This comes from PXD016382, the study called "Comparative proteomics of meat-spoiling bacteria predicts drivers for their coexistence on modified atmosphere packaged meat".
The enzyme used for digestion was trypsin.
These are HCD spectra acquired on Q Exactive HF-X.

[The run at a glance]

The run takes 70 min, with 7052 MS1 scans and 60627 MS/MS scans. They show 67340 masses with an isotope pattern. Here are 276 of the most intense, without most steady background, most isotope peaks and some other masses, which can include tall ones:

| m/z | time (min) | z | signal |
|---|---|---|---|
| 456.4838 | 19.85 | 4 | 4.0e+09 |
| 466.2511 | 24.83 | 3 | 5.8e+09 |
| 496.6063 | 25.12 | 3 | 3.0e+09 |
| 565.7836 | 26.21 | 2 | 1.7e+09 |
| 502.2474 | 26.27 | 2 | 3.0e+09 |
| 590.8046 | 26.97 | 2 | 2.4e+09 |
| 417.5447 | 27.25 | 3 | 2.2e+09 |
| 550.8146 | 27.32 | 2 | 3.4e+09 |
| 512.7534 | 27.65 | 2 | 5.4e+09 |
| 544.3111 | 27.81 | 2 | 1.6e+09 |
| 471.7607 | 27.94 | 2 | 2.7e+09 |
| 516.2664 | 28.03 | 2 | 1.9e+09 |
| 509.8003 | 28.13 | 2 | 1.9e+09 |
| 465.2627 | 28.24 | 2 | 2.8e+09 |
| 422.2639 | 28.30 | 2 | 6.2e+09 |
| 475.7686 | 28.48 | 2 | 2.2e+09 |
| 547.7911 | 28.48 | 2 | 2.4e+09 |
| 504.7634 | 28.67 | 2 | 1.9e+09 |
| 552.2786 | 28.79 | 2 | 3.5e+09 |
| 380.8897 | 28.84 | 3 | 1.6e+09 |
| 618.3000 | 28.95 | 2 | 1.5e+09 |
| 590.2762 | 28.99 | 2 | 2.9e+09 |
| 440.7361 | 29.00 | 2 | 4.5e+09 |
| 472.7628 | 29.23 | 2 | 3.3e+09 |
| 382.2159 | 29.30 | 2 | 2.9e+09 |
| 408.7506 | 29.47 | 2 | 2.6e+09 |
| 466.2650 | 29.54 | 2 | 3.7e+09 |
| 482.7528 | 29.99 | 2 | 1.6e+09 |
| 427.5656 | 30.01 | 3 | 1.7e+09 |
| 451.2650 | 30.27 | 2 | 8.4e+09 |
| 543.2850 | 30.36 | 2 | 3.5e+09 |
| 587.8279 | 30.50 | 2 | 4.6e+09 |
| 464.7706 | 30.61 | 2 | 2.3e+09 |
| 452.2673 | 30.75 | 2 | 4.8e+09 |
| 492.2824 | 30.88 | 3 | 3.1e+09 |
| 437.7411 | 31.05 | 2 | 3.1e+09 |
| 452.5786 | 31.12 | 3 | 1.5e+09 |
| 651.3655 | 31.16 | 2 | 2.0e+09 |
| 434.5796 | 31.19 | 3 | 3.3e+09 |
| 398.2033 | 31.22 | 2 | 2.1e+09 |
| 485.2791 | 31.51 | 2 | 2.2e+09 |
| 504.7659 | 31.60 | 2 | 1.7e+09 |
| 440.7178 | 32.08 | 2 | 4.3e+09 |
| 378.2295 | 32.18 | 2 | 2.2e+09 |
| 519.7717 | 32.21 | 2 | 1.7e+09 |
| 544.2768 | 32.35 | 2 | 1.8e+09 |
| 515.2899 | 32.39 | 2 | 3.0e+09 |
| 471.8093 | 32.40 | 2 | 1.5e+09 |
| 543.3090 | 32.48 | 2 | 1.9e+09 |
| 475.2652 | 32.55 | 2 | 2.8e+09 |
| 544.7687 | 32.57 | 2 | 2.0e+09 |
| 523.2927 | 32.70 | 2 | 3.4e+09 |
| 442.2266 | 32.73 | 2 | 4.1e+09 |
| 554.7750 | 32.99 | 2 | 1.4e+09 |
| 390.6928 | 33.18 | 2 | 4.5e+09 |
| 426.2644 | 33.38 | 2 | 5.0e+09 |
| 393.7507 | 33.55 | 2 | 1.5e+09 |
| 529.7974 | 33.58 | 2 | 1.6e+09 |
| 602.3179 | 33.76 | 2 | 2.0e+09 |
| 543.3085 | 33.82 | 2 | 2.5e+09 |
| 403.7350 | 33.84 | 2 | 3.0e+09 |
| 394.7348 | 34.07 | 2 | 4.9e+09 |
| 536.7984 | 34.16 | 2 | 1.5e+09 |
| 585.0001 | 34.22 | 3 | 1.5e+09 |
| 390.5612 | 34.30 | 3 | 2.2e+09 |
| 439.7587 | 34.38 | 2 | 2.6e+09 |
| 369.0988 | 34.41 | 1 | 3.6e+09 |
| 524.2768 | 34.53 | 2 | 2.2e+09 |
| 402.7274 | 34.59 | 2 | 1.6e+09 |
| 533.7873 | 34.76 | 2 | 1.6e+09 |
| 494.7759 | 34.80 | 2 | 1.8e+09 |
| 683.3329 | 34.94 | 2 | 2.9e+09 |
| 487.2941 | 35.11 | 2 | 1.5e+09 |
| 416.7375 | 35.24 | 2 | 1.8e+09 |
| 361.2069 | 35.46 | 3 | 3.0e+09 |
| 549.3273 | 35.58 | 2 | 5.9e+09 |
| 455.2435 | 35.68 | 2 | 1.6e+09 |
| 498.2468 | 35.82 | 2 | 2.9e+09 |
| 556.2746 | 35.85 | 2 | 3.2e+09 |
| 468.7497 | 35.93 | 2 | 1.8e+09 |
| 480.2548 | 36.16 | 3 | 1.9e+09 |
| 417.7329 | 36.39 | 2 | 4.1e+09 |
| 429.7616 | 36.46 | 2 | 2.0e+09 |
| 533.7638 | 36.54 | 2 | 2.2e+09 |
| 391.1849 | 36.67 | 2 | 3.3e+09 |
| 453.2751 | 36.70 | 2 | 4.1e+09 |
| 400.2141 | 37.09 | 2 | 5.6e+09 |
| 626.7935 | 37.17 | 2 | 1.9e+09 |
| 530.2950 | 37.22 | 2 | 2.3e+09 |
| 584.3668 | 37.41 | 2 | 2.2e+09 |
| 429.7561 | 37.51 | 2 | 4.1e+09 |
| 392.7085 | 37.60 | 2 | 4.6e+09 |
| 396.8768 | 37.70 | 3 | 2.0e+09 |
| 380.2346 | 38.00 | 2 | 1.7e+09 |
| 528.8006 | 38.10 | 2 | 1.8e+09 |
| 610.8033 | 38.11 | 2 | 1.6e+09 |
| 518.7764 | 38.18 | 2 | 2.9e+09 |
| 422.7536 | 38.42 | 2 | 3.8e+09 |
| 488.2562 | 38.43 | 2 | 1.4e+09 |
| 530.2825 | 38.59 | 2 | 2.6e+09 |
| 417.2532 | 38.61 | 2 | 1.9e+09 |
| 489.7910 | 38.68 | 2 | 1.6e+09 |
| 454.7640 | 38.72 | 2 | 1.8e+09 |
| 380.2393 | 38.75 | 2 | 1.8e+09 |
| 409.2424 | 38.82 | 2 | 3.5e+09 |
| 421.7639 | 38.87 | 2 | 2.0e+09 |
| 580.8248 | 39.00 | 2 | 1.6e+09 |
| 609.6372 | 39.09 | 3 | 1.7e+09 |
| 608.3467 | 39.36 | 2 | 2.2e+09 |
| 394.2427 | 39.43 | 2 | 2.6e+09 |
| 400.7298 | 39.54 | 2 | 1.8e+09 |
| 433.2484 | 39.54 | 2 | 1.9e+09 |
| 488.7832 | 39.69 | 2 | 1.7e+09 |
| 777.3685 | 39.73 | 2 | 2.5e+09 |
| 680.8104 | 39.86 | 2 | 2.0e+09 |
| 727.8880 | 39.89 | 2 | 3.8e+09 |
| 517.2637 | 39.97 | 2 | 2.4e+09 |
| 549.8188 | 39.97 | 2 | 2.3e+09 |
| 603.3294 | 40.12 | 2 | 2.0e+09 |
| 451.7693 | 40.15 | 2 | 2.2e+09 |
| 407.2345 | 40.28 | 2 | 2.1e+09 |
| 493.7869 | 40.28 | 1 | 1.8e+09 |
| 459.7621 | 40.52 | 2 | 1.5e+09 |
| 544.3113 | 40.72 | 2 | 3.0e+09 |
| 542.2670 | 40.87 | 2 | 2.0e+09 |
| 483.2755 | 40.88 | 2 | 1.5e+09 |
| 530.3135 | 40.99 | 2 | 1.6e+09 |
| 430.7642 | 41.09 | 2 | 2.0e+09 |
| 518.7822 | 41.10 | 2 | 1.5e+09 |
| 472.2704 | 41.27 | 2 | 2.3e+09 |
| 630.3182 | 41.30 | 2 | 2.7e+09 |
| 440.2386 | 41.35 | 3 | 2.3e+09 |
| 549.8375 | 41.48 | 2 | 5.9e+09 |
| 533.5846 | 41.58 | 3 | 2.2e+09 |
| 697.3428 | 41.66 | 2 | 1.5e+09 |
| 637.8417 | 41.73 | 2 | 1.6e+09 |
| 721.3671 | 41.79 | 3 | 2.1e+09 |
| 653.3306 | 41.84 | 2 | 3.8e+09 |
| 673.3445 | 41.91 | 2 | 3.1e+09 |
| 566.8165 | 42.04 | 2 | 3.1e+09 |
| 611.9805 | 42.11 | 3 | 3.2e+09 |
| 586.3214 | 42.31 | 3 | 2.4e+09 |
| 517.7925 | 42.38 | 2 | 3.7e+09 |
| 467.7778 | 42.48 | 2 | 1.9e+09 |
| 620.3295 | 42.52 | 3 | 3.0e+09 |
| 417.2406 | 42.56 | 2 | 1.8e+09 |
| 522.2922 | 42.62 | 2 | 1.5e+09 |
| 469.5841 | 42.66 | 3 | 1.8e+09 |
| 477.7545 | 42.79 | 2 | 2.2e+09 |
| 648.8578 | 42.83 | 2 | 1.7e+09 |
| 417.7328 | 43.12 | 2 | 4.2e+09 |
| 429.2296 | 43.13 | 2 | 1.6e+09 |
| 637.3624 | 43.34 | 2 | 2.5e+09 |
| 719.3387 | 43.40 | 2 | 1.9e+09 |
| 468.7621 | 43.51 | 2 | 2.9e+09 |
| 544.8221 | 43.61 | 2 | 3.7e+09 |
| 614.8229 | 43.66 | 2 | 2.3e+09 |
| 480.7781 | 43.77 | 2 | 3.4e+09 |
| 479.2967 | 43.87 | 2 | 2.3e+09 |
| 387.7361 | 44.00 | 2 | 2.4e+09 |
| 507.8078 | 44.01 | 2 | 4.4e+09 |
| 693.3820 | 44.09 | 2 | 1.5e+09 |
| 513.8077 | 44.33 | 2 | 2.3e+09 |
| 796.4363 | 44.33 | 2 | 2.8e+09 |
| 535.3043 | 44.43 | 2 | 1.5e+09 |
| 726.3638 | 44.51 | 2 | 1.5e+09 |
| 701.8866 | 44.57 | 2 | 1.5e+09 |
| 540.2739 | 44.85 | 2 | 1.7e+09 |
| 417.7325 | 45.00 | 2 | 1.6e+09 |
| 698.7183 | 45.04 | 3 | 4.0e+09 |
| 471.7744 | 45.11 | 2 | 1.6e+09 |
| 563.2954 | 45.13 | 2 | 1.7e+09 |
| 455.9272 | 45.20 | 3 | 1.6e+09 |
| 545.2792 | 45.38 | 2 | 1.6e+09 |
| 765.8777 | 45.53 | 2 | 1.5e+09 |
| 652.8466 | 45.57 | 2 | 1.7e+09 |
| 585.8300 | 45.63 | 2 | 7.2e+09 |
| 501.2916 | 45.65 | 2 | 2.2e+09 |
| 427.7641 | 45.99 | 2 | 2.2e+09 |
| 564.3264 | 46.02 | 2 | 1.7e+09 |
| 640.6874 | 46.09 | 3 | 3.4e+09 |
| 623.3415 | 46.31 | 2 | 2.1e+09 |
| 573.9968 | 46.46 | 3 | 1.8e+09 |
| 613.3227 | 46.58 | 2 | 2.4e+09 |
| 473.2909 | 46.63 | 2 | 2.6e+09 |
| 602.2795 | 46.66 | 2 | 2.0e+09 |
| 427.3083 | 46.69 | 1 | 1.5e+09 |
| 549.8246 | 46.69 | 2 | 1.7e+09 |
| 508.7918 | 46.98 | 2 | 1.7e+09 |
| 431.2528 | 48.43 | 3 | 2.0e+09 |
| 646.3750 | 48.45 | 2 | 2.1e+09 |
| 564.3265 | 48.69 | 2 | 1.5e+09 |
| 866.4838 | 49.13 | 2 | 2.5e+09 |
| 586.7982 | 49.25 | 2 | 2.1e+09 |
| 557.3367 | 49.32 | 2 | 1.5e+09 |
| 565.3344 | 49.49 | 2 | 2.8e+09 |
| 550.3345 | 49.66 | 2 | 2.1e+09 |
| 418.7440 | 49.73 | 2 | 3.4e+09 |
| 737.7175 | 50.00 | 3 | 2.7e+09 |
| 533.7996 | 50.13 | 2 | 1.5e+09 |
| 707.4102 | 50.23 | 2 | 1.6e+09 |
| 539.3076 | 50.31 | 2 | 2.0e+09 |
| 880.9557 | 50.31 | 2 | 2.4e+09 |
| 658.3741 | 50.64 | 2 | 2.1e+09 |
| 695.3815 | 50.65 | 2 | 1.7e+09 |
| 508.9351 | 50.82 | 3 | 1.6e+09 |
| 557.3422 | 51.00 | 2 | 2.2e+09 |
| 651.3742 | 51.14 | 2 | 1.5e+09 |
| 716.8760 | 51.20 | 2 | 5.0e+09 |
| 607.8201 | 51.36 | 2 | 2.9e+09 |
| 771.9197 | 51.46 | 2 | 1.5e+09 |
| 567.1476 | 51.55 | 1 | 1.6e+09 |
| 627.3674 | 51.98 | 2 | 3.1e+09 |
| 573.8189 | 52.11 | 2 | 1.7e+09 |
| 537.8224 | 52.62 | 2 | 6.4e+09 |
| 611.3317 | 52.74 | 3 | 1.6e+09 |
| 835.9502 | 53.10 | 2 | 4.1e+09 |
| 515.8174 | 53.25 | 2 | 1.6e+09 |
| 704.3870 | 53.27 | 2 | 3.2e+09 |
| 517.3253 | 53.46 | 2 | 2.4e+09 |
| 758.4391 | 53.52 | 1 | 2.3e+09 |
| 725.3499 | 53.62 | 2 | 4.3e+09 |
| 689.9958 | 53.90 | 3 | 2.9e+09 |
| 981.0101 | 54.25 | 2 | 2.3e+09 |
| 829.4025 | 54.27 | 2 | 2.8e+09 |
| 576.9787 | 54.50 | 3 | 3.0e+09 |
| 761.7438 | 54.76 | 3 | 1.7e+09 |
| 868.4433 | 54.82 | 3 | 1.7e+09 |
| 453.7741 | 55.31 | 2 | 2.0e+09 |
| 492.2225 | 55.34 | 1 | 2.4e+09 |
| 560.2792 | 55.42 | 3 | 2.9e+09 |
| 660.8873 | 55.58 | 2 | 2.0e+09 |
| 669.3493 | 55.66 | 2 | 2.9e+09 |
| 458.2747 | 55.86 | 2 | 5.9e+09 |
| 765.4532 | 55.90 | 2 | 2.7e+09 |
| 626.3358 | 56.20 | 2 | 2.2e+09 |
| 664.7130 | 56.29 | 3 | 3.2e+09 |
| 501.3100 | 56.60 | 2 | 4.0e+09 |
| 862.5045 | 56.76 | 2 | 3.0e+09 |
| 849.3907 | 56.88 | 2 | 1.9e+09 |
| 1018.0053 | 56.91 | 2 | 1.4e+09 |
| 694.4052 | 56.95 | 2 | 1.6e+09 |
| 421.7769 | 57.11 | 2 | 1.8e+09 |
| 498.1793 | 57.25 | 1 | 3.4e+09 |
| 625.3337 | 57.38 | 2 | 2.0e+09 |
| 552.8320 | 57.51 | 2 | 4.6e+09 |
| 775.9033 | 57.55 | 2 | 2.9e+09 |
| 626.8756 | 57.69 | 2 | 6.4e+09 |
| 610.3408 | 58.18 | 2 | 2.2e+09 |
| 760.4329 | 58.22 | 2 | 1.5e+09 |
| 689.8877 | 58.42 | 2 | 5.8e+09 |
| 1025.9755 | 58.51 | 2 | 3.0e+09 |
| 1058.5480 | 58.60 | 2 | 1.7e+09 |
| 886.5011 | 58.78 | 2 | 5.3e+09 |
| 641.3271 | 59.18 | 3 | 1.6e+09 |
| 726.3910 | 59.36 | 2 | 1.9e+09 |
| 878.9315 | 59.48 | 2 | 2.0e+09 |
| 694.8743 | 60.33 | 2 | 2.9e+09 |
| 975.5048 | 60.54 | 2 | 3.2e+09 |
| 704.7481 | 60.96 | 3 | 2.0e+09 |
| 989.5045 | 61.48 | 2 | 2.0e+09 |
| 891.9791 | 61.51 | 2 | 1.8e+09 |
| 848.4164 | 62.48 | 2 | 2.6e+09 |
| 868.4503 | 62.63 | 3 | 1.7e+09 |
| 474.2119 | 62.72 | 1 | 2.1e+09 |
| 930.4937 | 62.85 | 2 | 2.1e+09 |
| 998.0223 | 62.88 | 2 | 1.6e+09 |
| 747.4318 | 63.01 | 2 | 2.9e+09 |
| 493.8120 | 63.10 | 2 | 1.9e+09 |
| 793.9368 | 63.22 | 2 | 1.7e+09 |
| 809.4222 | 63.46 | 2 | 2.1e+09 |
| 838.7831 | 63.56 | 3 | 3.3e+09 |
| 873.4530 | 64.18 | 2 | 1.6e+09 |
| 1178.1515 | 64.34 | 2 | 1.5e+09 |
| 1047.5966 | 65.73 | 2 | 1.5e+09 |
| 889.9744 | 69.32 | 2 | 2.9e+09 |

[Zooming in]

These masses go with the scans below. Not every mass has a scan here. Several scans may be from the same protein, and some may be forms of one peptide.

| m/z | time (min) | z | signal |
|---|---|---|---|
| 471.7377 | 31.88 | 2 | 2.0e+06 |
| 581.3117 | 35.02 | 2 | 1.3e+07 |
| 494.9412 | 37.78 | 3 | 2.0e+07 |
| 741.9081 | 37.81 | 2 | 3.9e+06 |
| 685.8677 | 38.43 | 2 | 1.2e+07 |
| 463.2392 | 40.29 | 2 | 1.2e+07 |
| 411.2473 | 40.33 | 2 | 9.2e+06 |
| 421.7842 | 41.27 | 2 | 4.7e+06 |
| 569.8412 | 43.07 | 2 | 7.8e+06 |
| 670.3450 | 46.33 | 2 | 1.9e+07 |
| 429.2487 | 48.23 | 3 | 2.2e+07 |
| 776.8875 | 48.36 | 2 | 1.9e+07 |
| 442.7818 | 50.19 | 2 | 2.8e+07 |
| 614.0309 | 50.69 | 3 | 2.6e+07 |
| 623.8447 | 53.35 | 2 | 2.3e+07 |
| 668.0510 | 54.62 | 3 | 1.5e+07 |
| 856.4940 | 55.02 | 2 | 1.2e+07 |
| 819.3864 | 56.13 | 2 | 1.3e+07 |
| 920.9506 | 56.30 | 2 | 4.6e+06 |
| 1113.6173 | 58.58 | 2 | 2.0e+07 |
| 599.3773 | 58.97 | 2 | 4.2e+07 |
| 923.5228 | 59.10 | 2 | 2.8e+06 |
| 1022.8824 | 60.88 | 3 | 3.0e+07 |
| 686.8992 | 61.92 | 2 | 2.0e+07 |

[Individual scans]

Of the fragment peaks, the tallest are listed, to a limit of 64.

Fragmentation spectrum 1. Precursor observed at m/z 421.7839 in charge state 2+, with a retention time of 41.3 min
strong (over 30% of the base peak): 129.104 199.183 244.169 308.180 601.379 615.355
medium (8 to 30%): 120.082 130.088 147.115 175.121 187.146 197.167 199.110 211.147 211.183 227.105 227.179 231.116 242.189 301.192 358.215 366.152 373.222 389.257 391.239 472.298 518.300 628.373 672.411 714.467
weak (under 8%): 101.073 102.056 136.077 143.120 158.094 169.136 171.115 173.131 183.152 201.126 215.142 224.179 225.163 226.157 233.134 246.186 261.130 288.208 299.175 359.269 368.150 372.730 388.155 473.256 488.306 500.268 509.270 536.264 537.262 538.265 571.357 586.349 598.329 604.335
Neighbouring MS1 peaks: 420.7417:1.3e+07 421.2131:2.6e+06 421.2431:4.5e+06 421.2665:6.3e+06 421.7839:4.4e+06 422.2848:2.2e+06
First choice: KLPIFPK [98%]
Marked peaks: 147.115 y1 +K, 244.169 y2 +P, 391.239 y3 +F, 601.379 y5 +PI, 301.192 y5^2, 714.467 y6 +L, 242.189 b2 +KL, 129.104 y1-H2O, 130.088 y1-NH3, 226.157 y2-H2O, 224.179 b2-H2O, 225.163 b2-NH3, 358.215 int(PIF), 120.082 Imm-F

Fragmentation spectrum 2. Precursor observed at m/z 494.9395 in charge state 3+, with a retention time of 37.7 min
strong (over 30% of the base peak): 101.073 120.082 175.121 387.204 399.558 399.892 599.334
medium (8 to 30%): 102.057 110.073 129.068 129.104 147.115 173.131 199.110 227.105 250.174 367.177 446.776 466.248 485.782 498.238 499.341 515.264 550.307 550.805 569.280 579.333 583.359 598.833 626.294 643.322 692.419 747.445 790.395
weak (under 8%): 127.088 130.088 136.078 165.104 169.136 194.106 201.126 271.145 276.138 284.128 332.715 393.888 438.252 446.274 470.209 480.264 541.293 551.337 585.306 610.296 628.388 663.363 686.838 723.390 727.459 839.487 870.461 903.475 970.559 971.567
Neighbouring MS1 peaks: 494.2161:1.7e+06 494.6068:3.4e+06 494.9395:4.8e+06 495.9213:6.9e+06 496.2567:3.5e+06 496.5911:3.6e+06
First choice: VTQHIIFQQPDR via the M+1 peak [99%]
Marked peaks: 175.121 y1 +R, 387.204 y3 +PD, 194.106 y3^2, 515.264 y4 +Q, 643.322 y5 +Q, 790.395 y6 +F, 903.475 y7 +I, 201.126 b2 +VT, 466.248 b4 +QH, 579.333 b5 +I, 692.419 b6 +I, 839.487 b7 +F, 498.238 y4-NH3, 626.294 y5-NH3, 173.131 a2, 438.252 a4, 551.337 a5, 367.177 int(TQH), 480.264 int(TQHI), 101.073 Imm-Q, 110.073 Imm-H, 120.082 Imm-F

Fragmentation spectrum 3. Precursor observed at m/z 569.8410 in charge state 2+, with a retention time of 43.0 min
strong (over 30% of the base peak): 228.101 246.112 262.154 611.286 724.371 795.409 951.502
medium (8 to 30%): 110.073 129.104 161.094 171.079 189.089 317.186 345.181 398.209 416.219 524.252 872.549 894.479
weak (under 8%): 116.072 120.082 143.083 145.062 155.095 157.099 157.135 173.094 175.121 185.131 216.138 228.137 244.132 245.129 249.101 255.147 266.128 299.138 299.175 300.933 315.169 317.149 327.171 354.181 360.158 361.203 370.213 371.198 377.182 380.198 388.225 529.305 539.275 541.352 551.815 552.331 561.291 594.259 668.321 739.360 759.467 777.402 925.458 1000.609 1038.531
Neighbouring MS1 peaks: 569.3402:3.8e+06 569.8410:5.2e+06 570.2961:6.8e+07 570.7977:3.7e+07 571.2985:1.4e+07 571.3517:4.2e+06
First choice: HQLMILVQR via the M+1 peak [50%] or none of these [50%]
Marked peaks: 175.121 y1 +R, 759.467 y6, 872.549 y7 +L, 1000.609 y8 +Q, 266.128 b2 +HQ, 249.101 b2-NH3, 361.203 b3-H2O, 110.073 Imm-H

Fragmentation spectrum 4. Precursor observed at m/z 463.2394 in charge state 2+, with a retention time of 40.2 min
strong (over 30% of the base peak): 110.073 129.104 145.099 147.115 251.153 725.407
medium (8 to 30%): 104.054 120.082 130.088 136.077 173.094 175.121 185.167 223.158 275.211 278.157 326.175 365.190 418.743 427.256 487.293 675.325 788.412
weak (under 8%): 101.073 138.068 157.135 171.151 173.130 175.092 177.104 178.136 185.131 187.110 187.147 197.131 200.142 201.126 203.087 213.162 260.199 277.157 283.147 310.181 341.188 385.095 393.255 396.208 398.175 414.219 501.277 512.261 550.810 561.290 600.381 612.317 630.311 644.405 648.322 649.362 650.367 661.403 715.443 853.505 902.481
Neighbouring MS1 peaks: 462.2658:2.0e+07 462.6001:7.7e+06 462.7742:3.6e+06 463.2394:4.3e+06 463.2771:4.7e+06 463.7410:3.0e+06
First choice: HLYFSMK [99%]
Marked peaks: 147.115 y1 +K, 278.157 y2 +M, 365.190 y3 +S, 512.261 y4 +F, 675.325 y5 +Y, 788.412 y6 +L, 251.153 b2 +HL, 414.219 b3 +Y, 561.290 b4 +F, 648.322 b5 +S, 129.104 y1-H2O, 130.088 y1-NH3, 396.208 b3-H2O, 630.311 b5-H2O, 223.158 a2, 277.157 int(LY), 398.175 int(YFS), 104.054 Imm-M, 110.073 Imm-H, 120.082 Imm-F, 136.077 Imm-Y

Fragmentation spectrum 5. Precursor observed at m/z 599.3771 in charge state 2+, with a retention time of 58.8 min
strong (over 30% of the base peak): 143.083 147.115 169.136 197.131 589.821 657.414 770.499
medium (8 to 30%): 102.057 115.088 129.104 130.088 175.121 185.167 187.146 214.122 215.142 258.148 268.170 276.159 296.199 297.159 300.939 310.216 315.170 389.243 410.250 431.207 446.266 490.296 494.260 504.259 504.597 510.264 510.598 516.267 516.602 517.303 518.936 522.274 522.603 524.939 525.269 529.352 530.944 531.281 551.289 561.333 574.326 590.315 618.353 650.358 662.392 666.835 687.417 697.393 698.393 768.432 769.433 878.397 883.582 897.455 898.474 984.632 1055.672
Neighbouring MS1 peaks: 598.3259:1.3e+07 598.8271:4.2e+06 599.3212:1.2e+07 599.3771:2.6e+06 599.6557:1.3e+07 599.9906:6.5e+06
First choice: AAATIIQQILR [99%]
Marked peaks: 175.121 y1 +R, 529.352 y4 +QIL, 657.414 y5 +Q, 770.499 y6 +I, 883.582 y7 +I, 984.632 y8 +T, 1055.672 y9 +A, 143.083 b2 +AA, 214.122 b3 +A, 315.170 b4 +T, 297.159 b4-H2O, 410.250 b5-H2O, 115.088 a2

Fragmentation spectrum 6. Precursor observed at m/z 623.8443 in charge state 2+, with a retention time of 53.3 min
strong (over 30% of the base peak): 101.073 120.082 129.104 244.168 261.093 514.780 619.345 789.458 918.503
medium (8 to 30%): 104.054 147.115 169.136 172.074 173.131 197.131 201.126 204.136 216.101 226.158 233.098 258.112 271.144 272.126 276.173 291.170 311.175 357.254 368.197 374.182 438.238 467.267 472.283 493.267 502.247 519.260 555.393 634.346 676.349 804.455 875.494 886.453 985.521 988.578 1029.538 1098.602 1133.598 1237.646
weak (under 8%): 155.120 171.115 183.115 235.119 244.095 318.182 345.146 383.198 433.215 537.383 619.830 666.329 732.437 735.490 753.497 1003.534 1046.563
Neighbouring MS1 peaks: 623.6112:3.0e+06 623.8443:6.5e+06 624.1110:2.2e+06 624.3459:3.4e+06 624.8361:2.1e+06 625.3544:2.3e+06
First choice: LSQEGLFDLPK [99%]
Marked peaks: 147.115 y1 +K, 244.168 y2 +P, 357.254 y3 +L, 472.283 y4 +D, 732.437 y6 +LF, 789.458 y7 +G, 918.503 y8 +E, 1046.563 y9 +Q, 1133.598 y10 +S, 201.126 b2 +LS, 129.104 y1-H2O, 226.158 y2-H2O, 1029.538 y9-NH3, 514.780 y9-H2O^2, 183.115 b2-H2O, 311.175 b3-H2O, 173.131 a2, 171.115 int(GL), 216.101 int(SQ), 258.112 int(QE), 318.182 int(GLF), 345.146 int(SQE), 433.215 int(GLFD), 101.073 Imm-Q, 120.082 Imm-F

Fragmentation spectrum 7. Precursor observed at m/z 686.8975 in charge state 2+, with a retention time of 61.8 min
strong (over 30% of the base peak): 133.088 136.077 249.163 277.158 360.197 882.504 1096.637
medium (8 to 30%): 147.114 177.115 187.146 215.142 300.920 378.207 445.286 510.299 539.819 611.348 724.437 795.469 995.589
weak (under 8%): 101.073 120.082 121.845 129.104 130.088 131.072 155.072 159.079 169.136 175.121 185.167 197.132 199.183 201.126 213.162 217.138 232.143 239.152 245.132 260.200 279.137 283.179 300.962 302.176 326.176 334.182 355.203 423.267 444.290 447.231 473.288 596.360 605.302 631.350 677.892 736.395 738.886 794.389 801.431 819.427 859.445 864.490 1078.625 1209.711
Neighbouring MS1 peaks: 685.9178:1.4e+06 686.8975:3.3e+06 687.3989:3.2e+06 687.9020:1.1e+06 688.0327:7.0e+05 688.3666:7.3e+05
First choice: YLTISALTSYLK [99%]
Marked peaks: 147.114 y1 +K, 260.200 y2 +L, 423.267 y3 +Y, 510.299 y4 +S, 611.348 y5 +T, 724.437 y6 +L, 795.469 y7 +A, 882.504 y8 +S, 995.589 y9 +I, 1096.637 y10 +T, 277.158 b2 +YL, 378.207 b3 +T, 129.104 y1-H2O, 130.088 y1-NH3, 864.490 y8-H2O, 1078.625 y10-H2O, 539.819 y10-H2O^2, 596.360 y11-H2O^2, 360.197 b3-H2O, 631.350 b6-H2O, 249.163 a2, 677.892 prec-H2O^2, 159.079 int(SA), 187.146 int(LT-CO), 197.132 int(LT-H2O), 201.126 int(IS), 215.142 int(LT), 302.176 int(TIS), 136.077 Imm-Y

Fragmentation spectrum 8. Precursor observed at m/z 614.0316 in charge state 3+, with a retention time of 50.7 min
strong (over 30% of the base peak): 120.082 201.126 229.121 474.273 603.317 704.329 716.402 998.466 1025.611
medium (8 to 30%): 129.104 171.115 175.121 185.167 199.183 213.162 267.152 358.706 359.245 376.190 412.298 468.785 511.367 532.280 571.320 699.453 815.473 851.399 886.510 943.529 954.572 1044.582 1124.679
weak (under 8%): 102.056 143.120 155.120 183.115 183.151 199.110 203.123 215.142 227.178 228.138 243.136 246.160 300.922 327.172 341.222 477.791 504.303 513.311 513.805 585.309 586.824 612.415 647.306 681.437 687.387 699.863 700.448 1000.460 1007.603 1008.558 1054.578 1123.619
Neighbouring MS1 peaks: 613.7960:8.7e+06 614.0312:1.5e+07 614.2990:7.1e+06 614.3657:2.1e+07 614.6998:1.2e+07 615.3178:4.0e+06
First choice: KIAVVTSPTGAVIEDIAR [99%]
Marked peaks: 175.121 y1 +R, 246.160 y2 +A, 359.245 y3 +I, 474.273 y4 +D, 603.317 y5 +E, 716.402 y6 +I, 358.706 y6^2, 815.473 y7 +V, 886.510 y8 +A, 943.529 y9 +G, 1044.582 y10 +T, 571.320 y11^2 +P, 412.298 b4, 511.367 b5 +V, 612.415 b6 +T, 699.453 b7 +S, 954.572 b10 +PTG, 477.791 b10^2, 1025.611 b11 +A, 513.311 b11^2, 1124.679 b12 +V, 585.309 y5-H2O, 1123.619 y11-H2O, 681.437 b7-H2O, 341.222 b7-H2O^2, 468.785 b10-H2O^2, 1007.603 b11-H2O, 504.303 b11-H2O^2, 143.120 int(AV-CO), 171.115 int(AV), 183.115 int(VT-H2O), 185.167 int(VI-CO), 199.110 int(PT), 201.126 int(VT), 213.162 int(VI), 215.142 int(IE-CO), 228.138 int(GAV), 243.136 int(IE), 327.172 int(PTGA), 102.056 Imm-E
Likely also present: VEFFGDEIDR, charge 2, m/z 613.80; its peaks: 229.121 b2, 376.190 b3, 532.280 y4, 647.306 y5, 704.329 y6, 851.399 y7, 998.466 y8

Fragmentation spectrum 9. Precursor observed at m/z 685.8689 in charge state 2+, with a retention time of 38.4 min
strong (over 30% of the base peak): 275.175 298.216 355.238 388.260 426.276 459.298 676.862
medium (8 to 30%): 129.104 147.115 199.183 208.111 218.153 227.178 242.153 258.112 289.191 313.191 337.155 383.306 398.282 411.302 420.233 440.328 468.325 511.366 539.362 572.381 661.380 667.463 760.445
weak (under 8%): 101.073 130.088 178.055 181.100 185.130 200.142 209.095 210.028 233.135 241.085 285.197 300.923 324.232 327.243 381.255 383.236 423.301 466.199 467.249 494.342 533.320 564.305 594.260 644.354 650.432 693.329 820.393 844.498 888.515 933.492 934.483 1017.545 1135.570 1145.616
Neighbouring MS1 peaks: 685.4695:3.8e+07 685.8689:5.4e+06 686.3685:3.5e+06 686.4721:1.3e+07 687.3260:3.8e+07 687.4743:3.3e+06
First choice: QPQEQVQLMAAK [99%]
Marked peaks: 147.115 y1 +K, 218.153 y2 +A, 289.191 y3 +A, 420.233 y4 +M, 533.320 y5 +L, 661.380 y6 +Q, 760.445 y7 +V, 888.515 y8 +Q, 1017.545 y9 +E, 1145.616 y10 +Q, 129.104 y1-H2O, 130.088 y1-NH3, 200.142 y2-H2O, 644.354 y6-NH3, 564.305 y10-H2O^2, 208.111 b2-H2O, 209.095 b2-NH3, 337.155 b3-NH3, 466.199 b4-NH3, 594.260 b5-NH3, 693.329 b6-NH3, 933.492 b8-H2O, 934.483 b8-NH3, 1135.570 b10-H2O, 101.073 a1, 676.862 prec-H2O^2

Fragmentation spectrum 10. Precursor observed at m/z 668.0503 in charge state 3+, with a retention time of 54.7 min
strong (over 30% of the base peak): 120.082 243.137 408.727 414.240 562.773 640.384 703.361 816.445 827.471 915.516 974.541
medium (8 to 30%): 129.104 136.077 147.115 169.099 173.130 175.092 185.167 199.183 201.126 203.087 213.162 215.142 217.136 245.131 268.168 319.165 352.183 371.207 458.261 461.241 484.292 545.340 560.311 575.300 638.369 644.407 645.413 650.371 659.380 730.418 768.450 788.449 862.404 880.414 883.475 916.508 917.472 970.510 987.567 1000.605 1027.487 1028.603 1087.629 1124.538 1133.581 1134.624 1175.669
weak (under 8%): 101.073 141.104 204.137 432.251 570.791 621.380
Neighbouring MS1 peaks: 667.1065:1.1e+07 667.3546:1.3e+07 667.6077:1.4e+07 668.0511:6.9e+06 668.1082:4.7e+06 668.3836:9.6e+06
First choice: RYPSAQIVLFPAVVQGEK [99%]
Marked peaks: 147.115 y1 +K, 461.241 y4 +QGE, 560.311 y5 +V, 659.380 y6 +V, 730.418 y7 +A, 827.471 y8 +P, 414.240 y8^2, 974.541 y9 +F, 1087.629 y10 +L, 575.300 b5, 703.361 b6 +Q, 352.183 b6^2, 816.445 b7 +I, 408.727 b7^2, 915.516 b8 +V, 458.261 b8^2, 1028.603 b9 +L, 1175.669 b10 +F, 129.104 y1-H2O, 788.449 a7, 1000.605 a9, 141.104 int(PA-CO), 169.099 int(PA), 185.167 int(IV-CO), 213.162 int(IV), 217.136 int(FP-CO), 245.131 int(FP), 268.168 int(PAV), 101.073 Imm-Q, 120.082 Imm-F, 136.077 Imm-Y
Likely also present: VTFDQVVLIDGK, charge 2, m/z 667.38; its peaks: 201.126 b2, 204.137 y2, 319.165 y3, 432.251 y4, 545.340 y5, 644.407 y6

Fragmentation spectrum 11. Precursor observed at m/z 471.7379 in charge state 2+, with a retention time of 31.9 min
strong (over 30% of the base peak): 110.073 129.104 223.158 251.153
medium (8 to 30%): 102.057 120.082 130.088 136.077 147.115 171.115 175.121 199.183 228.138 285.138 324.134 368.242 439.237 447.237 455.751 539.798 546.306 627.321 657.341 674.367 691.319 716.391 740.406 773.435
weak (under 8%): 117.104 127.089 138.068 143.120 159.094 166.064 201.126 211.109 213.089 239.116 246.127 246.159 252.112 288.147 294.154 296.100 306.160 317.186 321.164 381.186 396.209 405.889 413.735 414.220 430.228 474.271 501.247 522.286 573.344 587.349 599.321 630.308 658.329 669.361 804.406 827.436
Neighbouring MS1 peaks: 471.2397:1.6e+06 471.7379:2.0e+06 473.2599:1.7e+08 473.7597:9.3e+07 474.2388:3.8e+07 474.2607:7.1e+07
First choice: HLYFSM(+15.99)K via the M+1 peak [99%]
Marked peaks: 147.115 y1 +K, 294.154 y2 +M(+15.99), 381.186 y3 +S, 691.319 y5 +YF, 804.406 y6 +L, 251.153 b2 +HL, 414.220 b3 +Y, 129.104 y1-H2O, 130.088 y1-NH3, 317.186 y3-CH4SO, 627.321 y5-CH4SO, 740.406 y6-CH4SO, 396.209 b3-H2O, 630.308 b5-H2O, 223.158 a2, 439.237 prec-CH4SO^2, 110.073 Imm-H, 120.082 Imm-F, 136.077 Imm-Y

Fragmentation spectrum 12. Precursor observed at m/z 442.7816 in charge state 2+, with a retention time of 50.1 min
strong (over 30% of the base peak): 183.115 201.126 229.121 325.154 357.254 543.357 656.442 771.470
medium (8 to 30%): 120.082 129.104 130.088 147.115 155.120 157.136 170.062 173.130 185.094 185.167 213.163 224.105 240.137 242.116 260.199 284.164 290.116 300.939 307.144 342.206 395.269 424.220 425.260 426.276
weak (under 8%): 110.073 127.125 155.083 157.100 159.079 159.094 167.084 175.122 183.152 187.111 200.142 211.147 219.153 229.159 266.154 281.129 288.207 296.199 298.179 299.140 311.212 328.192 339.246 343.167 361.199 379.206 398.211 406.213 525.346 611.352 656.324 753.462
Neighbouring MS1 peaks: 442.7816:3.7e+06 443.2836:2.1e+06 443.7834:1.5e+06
First choice: LDLVSPLK [99%]
Marked peaks: 147.115 y1 +K, 260.199 y2 +L, 357.254 y3 +P, 543.357 y5 +VS, 656.442 y6 +L, 771.470 y7 +D, 229.121 b2 +LD, 342.206 b3 +L, 129.104 y1-H2O, 130.088 y1-NH3, 339.246 y3-H2O, 426.276 y4-H2O, 525.346 y5-H2O, 753.462 y7-H2O, 201.126 a2, 157.100 int(SP-CO), 167.084 int(SP-H2O), 183.152 int(PL-CO), 185.094 int(SP), 185.167 int(LV-CO), 187.111 int(VS), 211.147 int(PL), 213.163 int(LV), 266.154 int(VSP-H2O), 284.164 int(VSP), 298.179 int(SPL), 328.192 int(DLV)

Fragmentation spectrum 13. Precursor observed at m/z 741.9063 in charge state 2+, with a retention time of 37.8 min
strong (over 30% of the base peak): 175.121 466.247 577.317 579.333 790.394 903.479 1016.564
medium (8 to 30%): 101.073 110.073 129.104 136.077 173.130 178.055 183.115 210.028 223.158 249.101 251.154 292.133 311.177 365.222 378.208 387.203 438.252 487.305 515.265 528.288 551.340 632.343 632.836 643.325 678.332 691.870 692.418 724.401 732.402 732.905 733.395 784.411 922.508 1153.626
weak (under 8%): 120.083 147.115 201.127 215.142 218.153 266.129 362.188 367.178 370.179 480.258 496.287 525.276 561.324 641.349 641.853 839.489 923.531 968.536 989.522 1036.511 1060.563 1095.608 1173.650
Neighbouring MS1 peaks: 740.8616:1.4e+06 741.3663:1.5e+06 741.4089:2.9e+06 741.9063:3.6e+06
First choice: VTQHIIFQQPDR via the M+1 peak [99%]
Marked peaks: 175.121 y1 +R, 387.203 y3 +PD, 515.265 y4 +Q, 643.325 y5 +Q, 790.394 y6 +F, 903.479 y7 +I, 1016.564 y8 +I, 1153.626 y9 +H, 577.317 y9^2, 641.349 y10^2 +Q, 691.870 y11^2 +T, 201.127 b2 +VT, 466.247 b4 +QH, 579.333 b5 +I, 692.418 b6 +I, 839.489 b7 +F, 1095.608 b9 +QQ, 370.179 y3-NH3, 632.343 y10-H2O^2, 632.836 y10-NH3^2, 183.115 b2-H2O, 311.177 b3-H2O, 561.324 b5-H2O, 173.130 a2, 438.252 a4, 551.340 a5, 732.402 prec-H2O^2, 223.158 int(HI-CO), 251.154 int(HI), 266.129 int(QH), 367.178 int(TQH), 101.073 Imm-Q, 110.073 Imm-H, 120.083 Imm-F, 641.853 y10^2 13C, 732.905 prec-H2O^2 13C

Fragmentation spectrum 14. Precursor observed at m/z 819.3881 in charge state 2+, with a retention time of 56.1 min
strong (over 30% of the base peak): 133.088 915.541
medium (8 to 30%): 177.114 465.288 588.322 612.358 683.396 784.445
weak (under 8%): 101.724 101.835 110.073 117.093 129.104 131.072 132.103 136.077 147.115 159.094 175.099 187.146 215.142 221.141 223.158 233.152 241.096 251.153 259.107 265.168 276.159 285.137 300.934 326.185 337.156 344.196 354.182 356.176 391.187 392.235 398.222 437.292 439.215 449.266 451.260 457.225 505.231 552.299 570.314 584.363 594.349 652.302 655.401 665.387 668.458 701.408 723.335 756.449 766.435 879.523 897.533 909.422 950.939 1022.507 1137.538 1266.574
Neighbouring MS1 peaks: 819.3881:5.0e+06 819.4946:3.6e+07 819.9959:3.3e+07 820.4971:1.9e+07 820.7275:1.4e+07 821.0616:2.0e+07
First choice: GGGSIEDLWAFNDEK [90%]
Marked peaks: 147.115 y1 +K, 276.159 y2 +E, 391.187 y3 +D, 505.231 y4 +N, 652.302 y5 +F, 723.335 y6 +A, 909.422 y7 +W, 1022.507 y8 +L, 1137.538 y9 +D, 1266.574 y10 +E, 259.107 b4, 129.104 y1-H2O, 241.096 b4-H2O, 354.182 b5-H2O, 159.094 Imm-W

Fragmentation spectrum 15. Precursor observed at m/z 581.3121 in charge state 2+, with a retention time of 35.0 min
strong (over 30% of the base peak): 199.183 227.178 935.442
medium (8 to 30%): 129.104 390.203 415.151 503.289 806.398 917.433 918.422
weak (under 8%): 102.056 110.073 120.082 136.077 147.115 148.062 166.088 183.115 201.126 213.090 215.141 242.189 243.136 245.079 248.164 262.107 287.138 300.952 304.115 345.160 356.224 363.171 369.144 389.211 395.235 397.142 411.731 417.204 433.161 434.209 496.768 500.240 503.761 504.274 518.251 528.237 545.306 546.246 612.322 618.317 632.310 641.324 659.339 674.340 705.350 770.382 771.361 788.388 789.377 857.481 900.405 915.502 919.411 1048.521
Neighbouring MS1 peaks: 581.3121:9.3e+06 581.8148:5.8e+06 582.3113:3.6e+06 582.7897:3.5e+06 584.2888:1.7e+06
First choice: IIETSDLKNE [99%]
Marked peaks: 148.062 y1 +E, 262.107 y2 +N, 390.203 y3 +K, 503.289 y4 +L, 618.317 y5 +D, 705.350 y6 +S, 806.398 y7 +T, 935.442 y8 +E, 1048.521 y9 +I, 227.178 b2 +II, 356.224 b3 +E, 659.339 b6 +TSD, 245.079 y2-NH3, 788.388 y7-H2O, 789.377 y7-NH3, 917.433 y8-H2O, 918.422 y8-NH3, 641.324 b6-H2O, 199.183 a2, 215.141 int(IE-CO), 242.189 int(LK), 243.136 int(IE), 304.115 int(TSD), 417.204 int(TSDL), 433.161 int(ETSD), 102.056 Imm-E

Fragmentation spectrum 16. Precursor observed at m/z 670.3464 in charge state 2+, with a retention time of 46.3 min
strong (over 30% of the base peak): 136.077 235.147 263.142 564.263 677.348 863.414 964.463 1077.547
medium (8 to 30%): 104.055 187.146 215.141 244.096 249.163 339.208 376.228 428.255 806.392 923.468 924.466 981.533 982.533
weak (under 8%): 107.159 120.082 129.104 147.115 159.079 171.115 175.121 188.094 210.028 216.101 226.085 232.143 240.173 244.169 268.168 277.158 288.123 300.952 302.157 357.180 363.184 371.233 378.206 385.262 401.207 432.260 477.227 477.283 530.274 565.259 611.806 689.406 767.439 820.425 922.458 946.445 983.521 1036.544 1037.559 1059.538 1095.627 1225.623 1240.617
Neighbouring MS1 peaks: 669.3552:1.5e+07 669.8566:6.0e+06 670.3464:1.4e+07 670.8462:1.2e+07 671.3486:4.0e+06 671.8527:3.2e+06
First choice: VYLTGEISNMGR [99%]
Marked peaks: 175.121 y1 +R, 232.143 y2 +G, 363.184 y3 +M, 477.227 y4 +N, 564.263 y5 +S, 677.348 y6 +I, 806.392 y7 +E, 863.414 y8 +G, 964.463 y9 +T, 1077.547 y10 +L, 1240.617 y11 +Y, 263.142 b2 +VY, 376.228 b3 +L, 946.445 y9-H2O, 1059.538 y10-H2O, 530.274 y10-H2O^2, 611.806 y11-H2O^2, 235.147 a2, 159.079 int(TG), 187.146 int(LT-CO), 215.141 int(LT), 249.163 int(YL-CO), 277.158 int(YL), 288.123 int(TGE), 378.206 int(YLT), 401.207 int(LTGE), 104.055 Imm-M, 136.077 Imm-Y

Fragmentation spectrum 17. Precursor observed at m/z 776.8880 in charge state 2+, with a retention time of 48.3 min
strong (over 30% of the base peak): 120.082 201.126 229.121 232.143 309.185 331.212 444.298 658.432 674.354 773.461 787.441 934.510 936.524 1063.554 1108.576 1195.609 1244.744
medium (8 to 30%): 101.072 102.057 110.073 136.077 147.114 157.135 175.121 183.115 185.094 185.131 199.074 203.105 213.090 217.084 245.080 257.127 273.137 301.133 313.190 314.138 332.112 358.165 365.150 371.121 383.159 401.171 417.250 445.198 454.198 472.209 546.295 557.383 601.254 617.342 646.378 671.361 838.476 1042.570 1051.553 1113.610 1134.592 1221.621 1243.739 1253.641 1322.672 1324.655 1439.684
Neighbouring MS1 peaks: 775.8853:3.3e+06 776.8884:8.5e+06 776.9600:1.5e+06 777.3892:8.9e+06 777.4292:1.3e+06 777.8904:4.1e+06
First choice: IDESGDYDTLIVGR [99%]
Marked peaks: 175.121 y1 +R, 232.143 y2 +G, 331.212 y3 +V, 444.298 y4 +I, 557.383 y5 +L, 658.432 y6 +T, 773.461 y7 +D, 936.524 y8 +Y, 1051.553 y9 +D, 1108.576 y10 +G, 1195.609 y11 +S, 1324.655 y12 +E, 1439.684 y13 +D, 229.121 b2 +ID, 358.165 b3 +E, 445.198 b4 +S, 201.126 a2, 199.074 int(ES-H2O), 217.084 int(ES), 245.080 int(DE), 332.112 int(DES), 102.057 Imm-E, 136.077 Imm-Y
Likely also present: ALQQAGFTNYTIVK, charge 2, m/z 777.43; its peaks: 147.114 y1, 185.131 b2, 313.190 b3, 838.476 y7, 1042.570 y9, 1113.610 y10

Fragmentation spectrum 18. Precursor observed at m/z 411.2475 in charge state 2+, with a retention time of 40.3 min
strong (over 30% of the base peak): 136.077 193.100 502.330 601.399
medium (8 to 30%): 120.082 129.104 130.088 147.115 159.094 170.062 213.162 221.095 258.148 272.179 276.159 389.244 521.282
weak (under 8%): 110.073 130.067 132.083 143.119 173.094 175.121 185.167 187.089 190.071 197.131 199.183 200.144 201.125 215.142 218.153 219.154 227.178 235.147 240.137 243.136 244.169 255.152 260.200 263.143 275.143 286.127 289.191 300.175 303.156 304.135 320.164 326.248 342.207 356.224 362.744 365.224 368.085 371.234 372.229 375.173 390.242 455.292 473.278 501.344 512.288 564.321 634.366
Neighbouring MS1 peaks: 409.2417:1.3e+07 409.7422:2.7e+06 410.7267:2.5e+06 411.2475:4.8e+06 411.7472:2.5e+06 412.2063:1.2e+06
First choice: GYVLIEK [99%]
Marked peaks: 147.115 y1 +K, 276.159 y2 +E, 389.244 y3 +I, 502.330 y4 +L, 601.399 y5 +V, 221.095 b2 +GY, 320.164 b3 +V, 129.104 y1-H2O, 130.088 y1-NH3, 258.148 y2-H2O, 371.234 y3-H2O, 193.100 a2, 185.167 int(VL-CO), 199.183 int(LI-CO), 213.162 int(VL), 215.142 int(IE-CO), 227.178 int(LI), 235.147 int(YV-CO), 243.136 int(IE), 263.143 int(YV), 326.248 int(VLI), 356.224 int(LIE), 455.292 int(VLIE), 136.077 Imm-Y

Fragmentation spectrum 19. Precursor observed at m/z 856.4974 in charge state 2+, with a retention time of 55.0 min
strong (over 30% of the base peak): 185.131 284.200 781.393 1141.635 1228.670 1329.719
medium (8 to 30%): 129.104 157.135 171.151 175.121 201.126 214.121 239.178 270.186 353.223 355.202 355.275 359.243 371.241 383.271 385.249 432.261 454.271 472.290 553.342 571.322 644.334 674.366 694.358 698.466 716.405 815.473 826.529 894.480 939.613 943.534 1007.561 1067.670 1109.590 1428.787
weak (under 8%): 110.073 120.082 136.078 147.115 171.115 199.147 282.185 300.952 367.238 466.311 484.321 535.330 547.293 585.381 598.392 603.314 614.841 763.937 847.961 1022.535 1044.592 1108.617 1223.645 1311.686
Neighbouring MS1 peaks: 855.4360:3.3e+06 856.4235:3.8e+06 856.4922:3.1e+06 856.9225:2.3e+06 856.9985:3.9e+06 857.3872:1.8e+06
Compared with scan 8, this peptide measures about 128.09 Da lighter. Recurring here: that scan's y1, y3, y5, y6, y7, y9, y10 and y11^2. Moved by the same mass: scan 8's b4 to 284.200 (b3 here), b5 to 383.271 (b4 here), b6 to 484.321 (b5 here).
First choice: IAVVTSPTGAVIEDIAR [99%]
Marked peaks: 175.121 y1 +R, 359.243 y3 +IA, 603.314 y5 +ED, 716.405 y6 +I, 815.473 y7 +V, 943.534 y9 +GA, 1044.592 y10 +T, 1141.635 y11 +P, 571.322 y11^2, 1228.670 y12 +S, 614.841 y12^2, 1329.719 y13 +T, 1428.787 y14 +V, 185.131 b2 +IA, 284.200 b3 +V, 383.271 b4 +V, 484.321 b5 +T, 466.311 b5-H2O, 553.342 b6-H2O, 157.135 a2, 355.275 a4, 171.115 int(AV), 171.151 int(VV-CO), 199.147 int(VV), 201.126 int(VT), 270.186 int(AVV)

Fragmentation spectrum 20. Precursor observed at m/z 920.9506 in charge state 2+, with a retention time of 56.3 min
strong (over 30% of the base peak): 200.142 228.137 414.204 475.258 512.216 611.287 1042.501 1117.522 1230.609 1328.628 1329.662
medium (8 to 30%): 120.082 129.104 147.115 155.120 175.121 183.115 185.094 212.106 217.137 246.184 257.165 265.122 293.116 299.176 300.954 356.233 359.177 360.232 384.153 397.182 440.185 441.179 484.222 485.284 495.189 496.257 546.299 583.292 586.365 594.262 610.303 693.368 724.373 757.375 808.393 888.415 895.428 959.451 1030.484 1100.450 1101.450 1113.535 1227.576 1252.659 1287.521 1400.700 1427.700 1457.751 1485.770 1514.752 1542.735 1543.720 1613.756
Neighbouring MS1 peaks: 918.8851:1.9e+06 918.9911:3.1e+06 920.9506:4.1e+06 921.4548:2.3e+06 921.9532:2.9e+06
First choice: DPNGGAVISAAMFSYANR [99%]
Marked peaks: 175.121 y1 +R, 610.303 y5, 757.375 y6 +F, 888.415 y7 +M, 959.451 y8 +A, 1030.484 y9 +A, 1117.522 y10 +S, 1230.609 y11 +I, 1457.751 y14 +GAV, 1514.752 y15 +G, 384.153 b4, 441.179 b5 +G, 512.216 b6 +A, 611.287 b7 +V, 724.373 b8 +I, 495.189 b6-NH3, 594.262 b7-NH3, 185.094 a2, 484.222 a6, 583.292 a7, 228.137 int(GAV), 496.257 int(PNGGAV), 120.082 Imm-F

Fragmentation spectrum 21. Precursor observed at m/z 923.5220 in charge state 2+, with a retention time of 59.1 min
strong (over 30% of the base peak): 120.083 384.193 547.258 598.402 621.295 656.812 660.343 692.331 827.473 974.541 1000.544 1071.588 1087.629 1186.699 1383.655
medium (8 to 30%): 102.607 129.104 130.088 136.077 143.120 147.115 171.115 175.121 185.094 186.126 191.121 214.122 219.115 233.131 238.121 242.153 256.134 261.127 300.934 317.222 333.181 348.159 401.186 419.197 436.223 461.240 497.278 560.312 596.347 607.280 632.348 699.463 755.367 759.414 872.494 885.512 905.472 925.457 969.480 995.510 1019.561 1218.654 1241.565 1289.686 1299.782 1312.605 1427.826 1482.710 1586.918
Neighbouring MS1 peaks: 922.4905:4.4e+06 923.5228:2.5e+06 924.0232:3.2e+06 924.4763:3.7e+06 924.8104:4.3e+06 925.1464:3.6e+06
Relative to scan 10, this peptide measures about 156.10 Da lighter. Shared peaks include that scan's y1, y4, y5, y8, y9 and y10. Moved by the same mass: that scan's b5 to 419.197 (b4 here), b6 to 547.258 (b5 here), b7 to 660.343 (b6 here), b8 to 759.414 (b7 here), b9 to 872.494 (b8 here).
First choice: YPSAQIVLFPAVVQGEK [99%]
Marked peaks: 147.115 y1 +K, 333.181 y3 +GE, 461.240 y4 +Q, 560.312 y5 +V, 827.473 y8 +PAV, 974.541 y9 +F, 1087.629 y10 +L, 1186.699 y11 +V, 1299.782 y12 +I, 261.127 b2 +YP, 348.159 b3 +S, 419.197 b4 +A, 547.258 b5 +Q, 660.343 b6 +I, 759.414 b7 +V, 872.494 b8 +L, 1019.561 b9 +F, 129.104 y1-H2O, 130.088 y1-NH3, 401.186 b4-H2O, 233.131 a2, 632.348 a6, 143.120 int(AV-CO), 171.115 int(AV), 185.094 int(PS), 238.121 int(PSA-H2O), 242.153 int(QI), 256.134 int(PSA), 384.193 int(PSAQ), 497.278 int(PSAQI), 596.347 int(PSAQIV), 120.083 Imm-F, 136.077 Imm-Y

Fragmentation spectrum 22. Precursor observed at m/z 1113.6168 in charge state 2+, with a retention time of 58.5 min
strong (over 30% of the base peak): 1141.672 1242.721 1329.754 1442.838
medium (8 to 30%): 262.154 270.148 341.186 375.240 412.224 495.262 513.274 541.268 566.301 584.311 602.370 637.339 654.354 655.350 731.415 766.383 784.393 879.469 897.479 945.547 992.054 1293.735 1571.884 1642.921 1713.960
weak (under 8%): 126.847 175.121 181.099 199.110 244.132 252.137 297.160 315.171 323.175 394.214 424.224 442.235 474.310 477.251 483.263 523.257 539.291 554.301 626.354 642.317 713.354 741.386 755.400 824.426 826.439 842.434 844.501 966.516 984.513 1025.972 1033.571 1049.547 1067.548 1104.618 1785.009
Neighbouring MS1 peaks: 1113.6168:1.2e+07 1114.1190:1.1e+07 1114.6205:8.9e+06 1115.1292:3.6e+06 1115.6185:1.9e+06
First choice: AATPTAAAELSTPVTLEQVISR [99%]
Marked peaks: 175.121 y1 +R, 262.154 y2 +S, 375.240 y3 +I, 474.310 y4 +V, 602.370 y5 +Q, 731.415 y6 +E, 844.501 y7 +L, 945.547 y8 +T, 1141.672 y10 +PV, 1242.721 y11 +T, 1329.754 y12 +S, 1442.838 y13 +L, 1571.884 y14 +E, 1642.921 y15 +A, 1713.960 y16 +A, 1785.009 y17 +A, 992.054 y19^2 +PT, 244.132 b3 +AAT, 341.186 b4 +P, 442.235 b5 +T, 513.274 b6 +A, 584.311 b7 +A, 655.350 b8 +A, 784.393 b9 +E, 897.479 b10 +L, 984.513 b11 +S, 1033.571 y20-H2O^2, 323.175 b4-H2O, 424.224 b5-H2O, 495.262 b6-H2O, 566.301 b7-H2O, 637.339 b8-H2O, 766.383 b9-H2O, 879.469 b10-H2O, 1067.548 b12-H2O, 1104.618 prec-H2O^2, 181.099 int(TP-H2O), 199.110 int(TP), 252.137 int(ATP-H2O), 270.148 int(ATP), 315.171 int(TAAA), 412.224 int(PTAAA), 541.268 int(PTAAAE)

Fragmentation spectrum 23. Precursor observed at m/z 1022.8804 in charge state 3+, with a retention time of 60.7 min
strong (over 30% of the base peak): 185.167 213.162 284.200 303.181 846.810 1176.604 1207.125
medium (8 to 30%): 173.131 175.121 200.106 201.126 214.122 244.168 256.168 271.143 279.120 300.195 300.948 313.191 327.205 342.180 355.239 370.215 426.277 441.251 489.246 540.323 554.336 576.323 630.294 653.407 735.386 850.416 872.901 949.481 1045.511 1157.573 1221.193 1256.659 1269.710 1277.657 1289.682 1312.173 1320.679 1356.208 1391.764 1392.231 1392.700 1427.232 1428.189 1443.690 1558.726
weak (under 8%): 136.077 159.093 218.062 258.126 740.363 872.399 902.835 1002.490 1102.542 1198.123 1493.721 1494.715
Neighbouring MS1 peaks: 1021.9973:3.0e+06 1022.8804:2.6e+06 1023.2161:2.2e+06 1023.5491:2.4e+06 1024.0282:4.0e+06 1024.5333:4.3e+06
First choice: VIAAAQVPIISSVGHETDNTLVDFVADQR via the M+1 peak [99%]
Marked peaks: 175.121 y1 +R, 303.181 y2 +Q, 489.246 y4 +AD, 735.386 y6 +FV, 850.416 y7 +D, 949.481 y8 +V, 1277.657 y11 +NTL, 1392.700 y12 +D, 1493.721 y13 +T, 1045.511 y19^2, 1207.125 y22^2 +PII, 1256.659 y23^2 +V, 1320.679 y24^2 +Q, 1356.208 y25^2 +A, 1427.232 y27^2 +AA, 213.162 b2 +VI, 284.200 b3 +A, 355.239 b4 +A, 426.277 b5 +A, 554.336 b6 +Q, 653.407 b7 +V, 1198.123 y22-H2O^2, 1312.173 y24-NH3^2, 185.167 a2, 173.131 int(IS-CO), 200.106 int(AQ), 201.126 int(IS), 214.122 int(AAA), 256.168 int(IAA), 271.143 int(AAQ), 327.205 int(IAAA), 342.180 int(AAAQ), 370.215 int(AAQV), 1494.715 y13 13C

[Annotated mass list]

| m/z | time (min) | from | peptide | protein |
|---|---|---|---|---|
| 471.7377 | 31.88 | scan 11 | HLYFSM(+15.99)K via the M+1 peak | xseA |
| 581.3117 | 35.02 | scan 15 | IIETSDLKNE | xseA |
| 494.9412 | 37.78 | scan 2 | VTQHIIFQQPDR via the M+1 peak | xseA |
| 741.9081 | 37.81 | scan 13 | VTQHIIFQQPDR via the M+1 peak | xseA |
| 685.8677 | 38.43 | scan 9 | QPQEQVQLMAAK | xseA |
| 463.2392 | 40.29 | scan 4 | HLYFSMK | xseA |
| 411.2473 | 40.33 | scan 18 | GYVLIEK | xseA |
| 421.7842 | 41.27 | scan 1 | KLPIFPK | xseA |
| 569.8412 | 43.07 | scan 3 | HQLMILVQR via the M+1 peak (uncertain) | xseA, if the peptide is right |
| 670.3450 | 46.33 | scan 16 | VYLTGEISNMGR | xseA |
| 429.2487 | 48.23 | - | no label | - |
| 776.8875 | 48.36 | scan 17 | IDESGDYDTLIVGR | xseA |
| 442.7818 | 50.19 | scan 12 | LDLVSPLK | xseA |
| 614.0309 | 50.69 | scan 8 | KIAVVTSPTGAVIEDIAR | xseA |
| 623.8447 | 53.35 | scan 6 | LSQEGLFDLPK | xseA |
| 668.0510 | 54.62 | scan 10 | RYPSAQIVLFPAVVQGEK | a variant or close relative of xseA |
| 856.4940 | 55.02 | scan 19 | IAVVTSPTGAVIEDIAR | xseA |
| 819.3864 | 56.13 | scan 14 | GGGSIEDLWAFNDEK | xseA |
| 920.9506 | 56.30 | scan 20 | DPNGGAVISAAMFSYANR | xseA |
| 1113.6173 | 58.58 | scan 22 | AATPTAAAELSTPVTLEQVISR | xseA |
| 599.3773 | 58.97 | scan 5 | AAATIIQQILR | a variant or close relative of xseA |
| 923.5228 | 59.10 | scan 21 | YPSAQIVLFPAVVQGEK | a variant or close relative of xseA |
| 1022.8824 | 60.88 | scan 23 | VIAAAQVPIISSVGHETDNTLVDFVADQR via the M+1 peak | xseA |
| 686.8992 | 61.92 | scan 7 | YLTISALTSYLK | xseA |

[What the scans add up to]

- Scans 1, 2, 4, 5, 6, 7, 8, 9, 10, 11, 12, 13, 14, 15, 16, 17, 18, 19, 20, 21, 22 and 23: 20 peptides of Exodeoxyribonuclease 7 large subunit (xseA, A0AB35FZW7) or of its close relatives. Scan 3 may belong here too.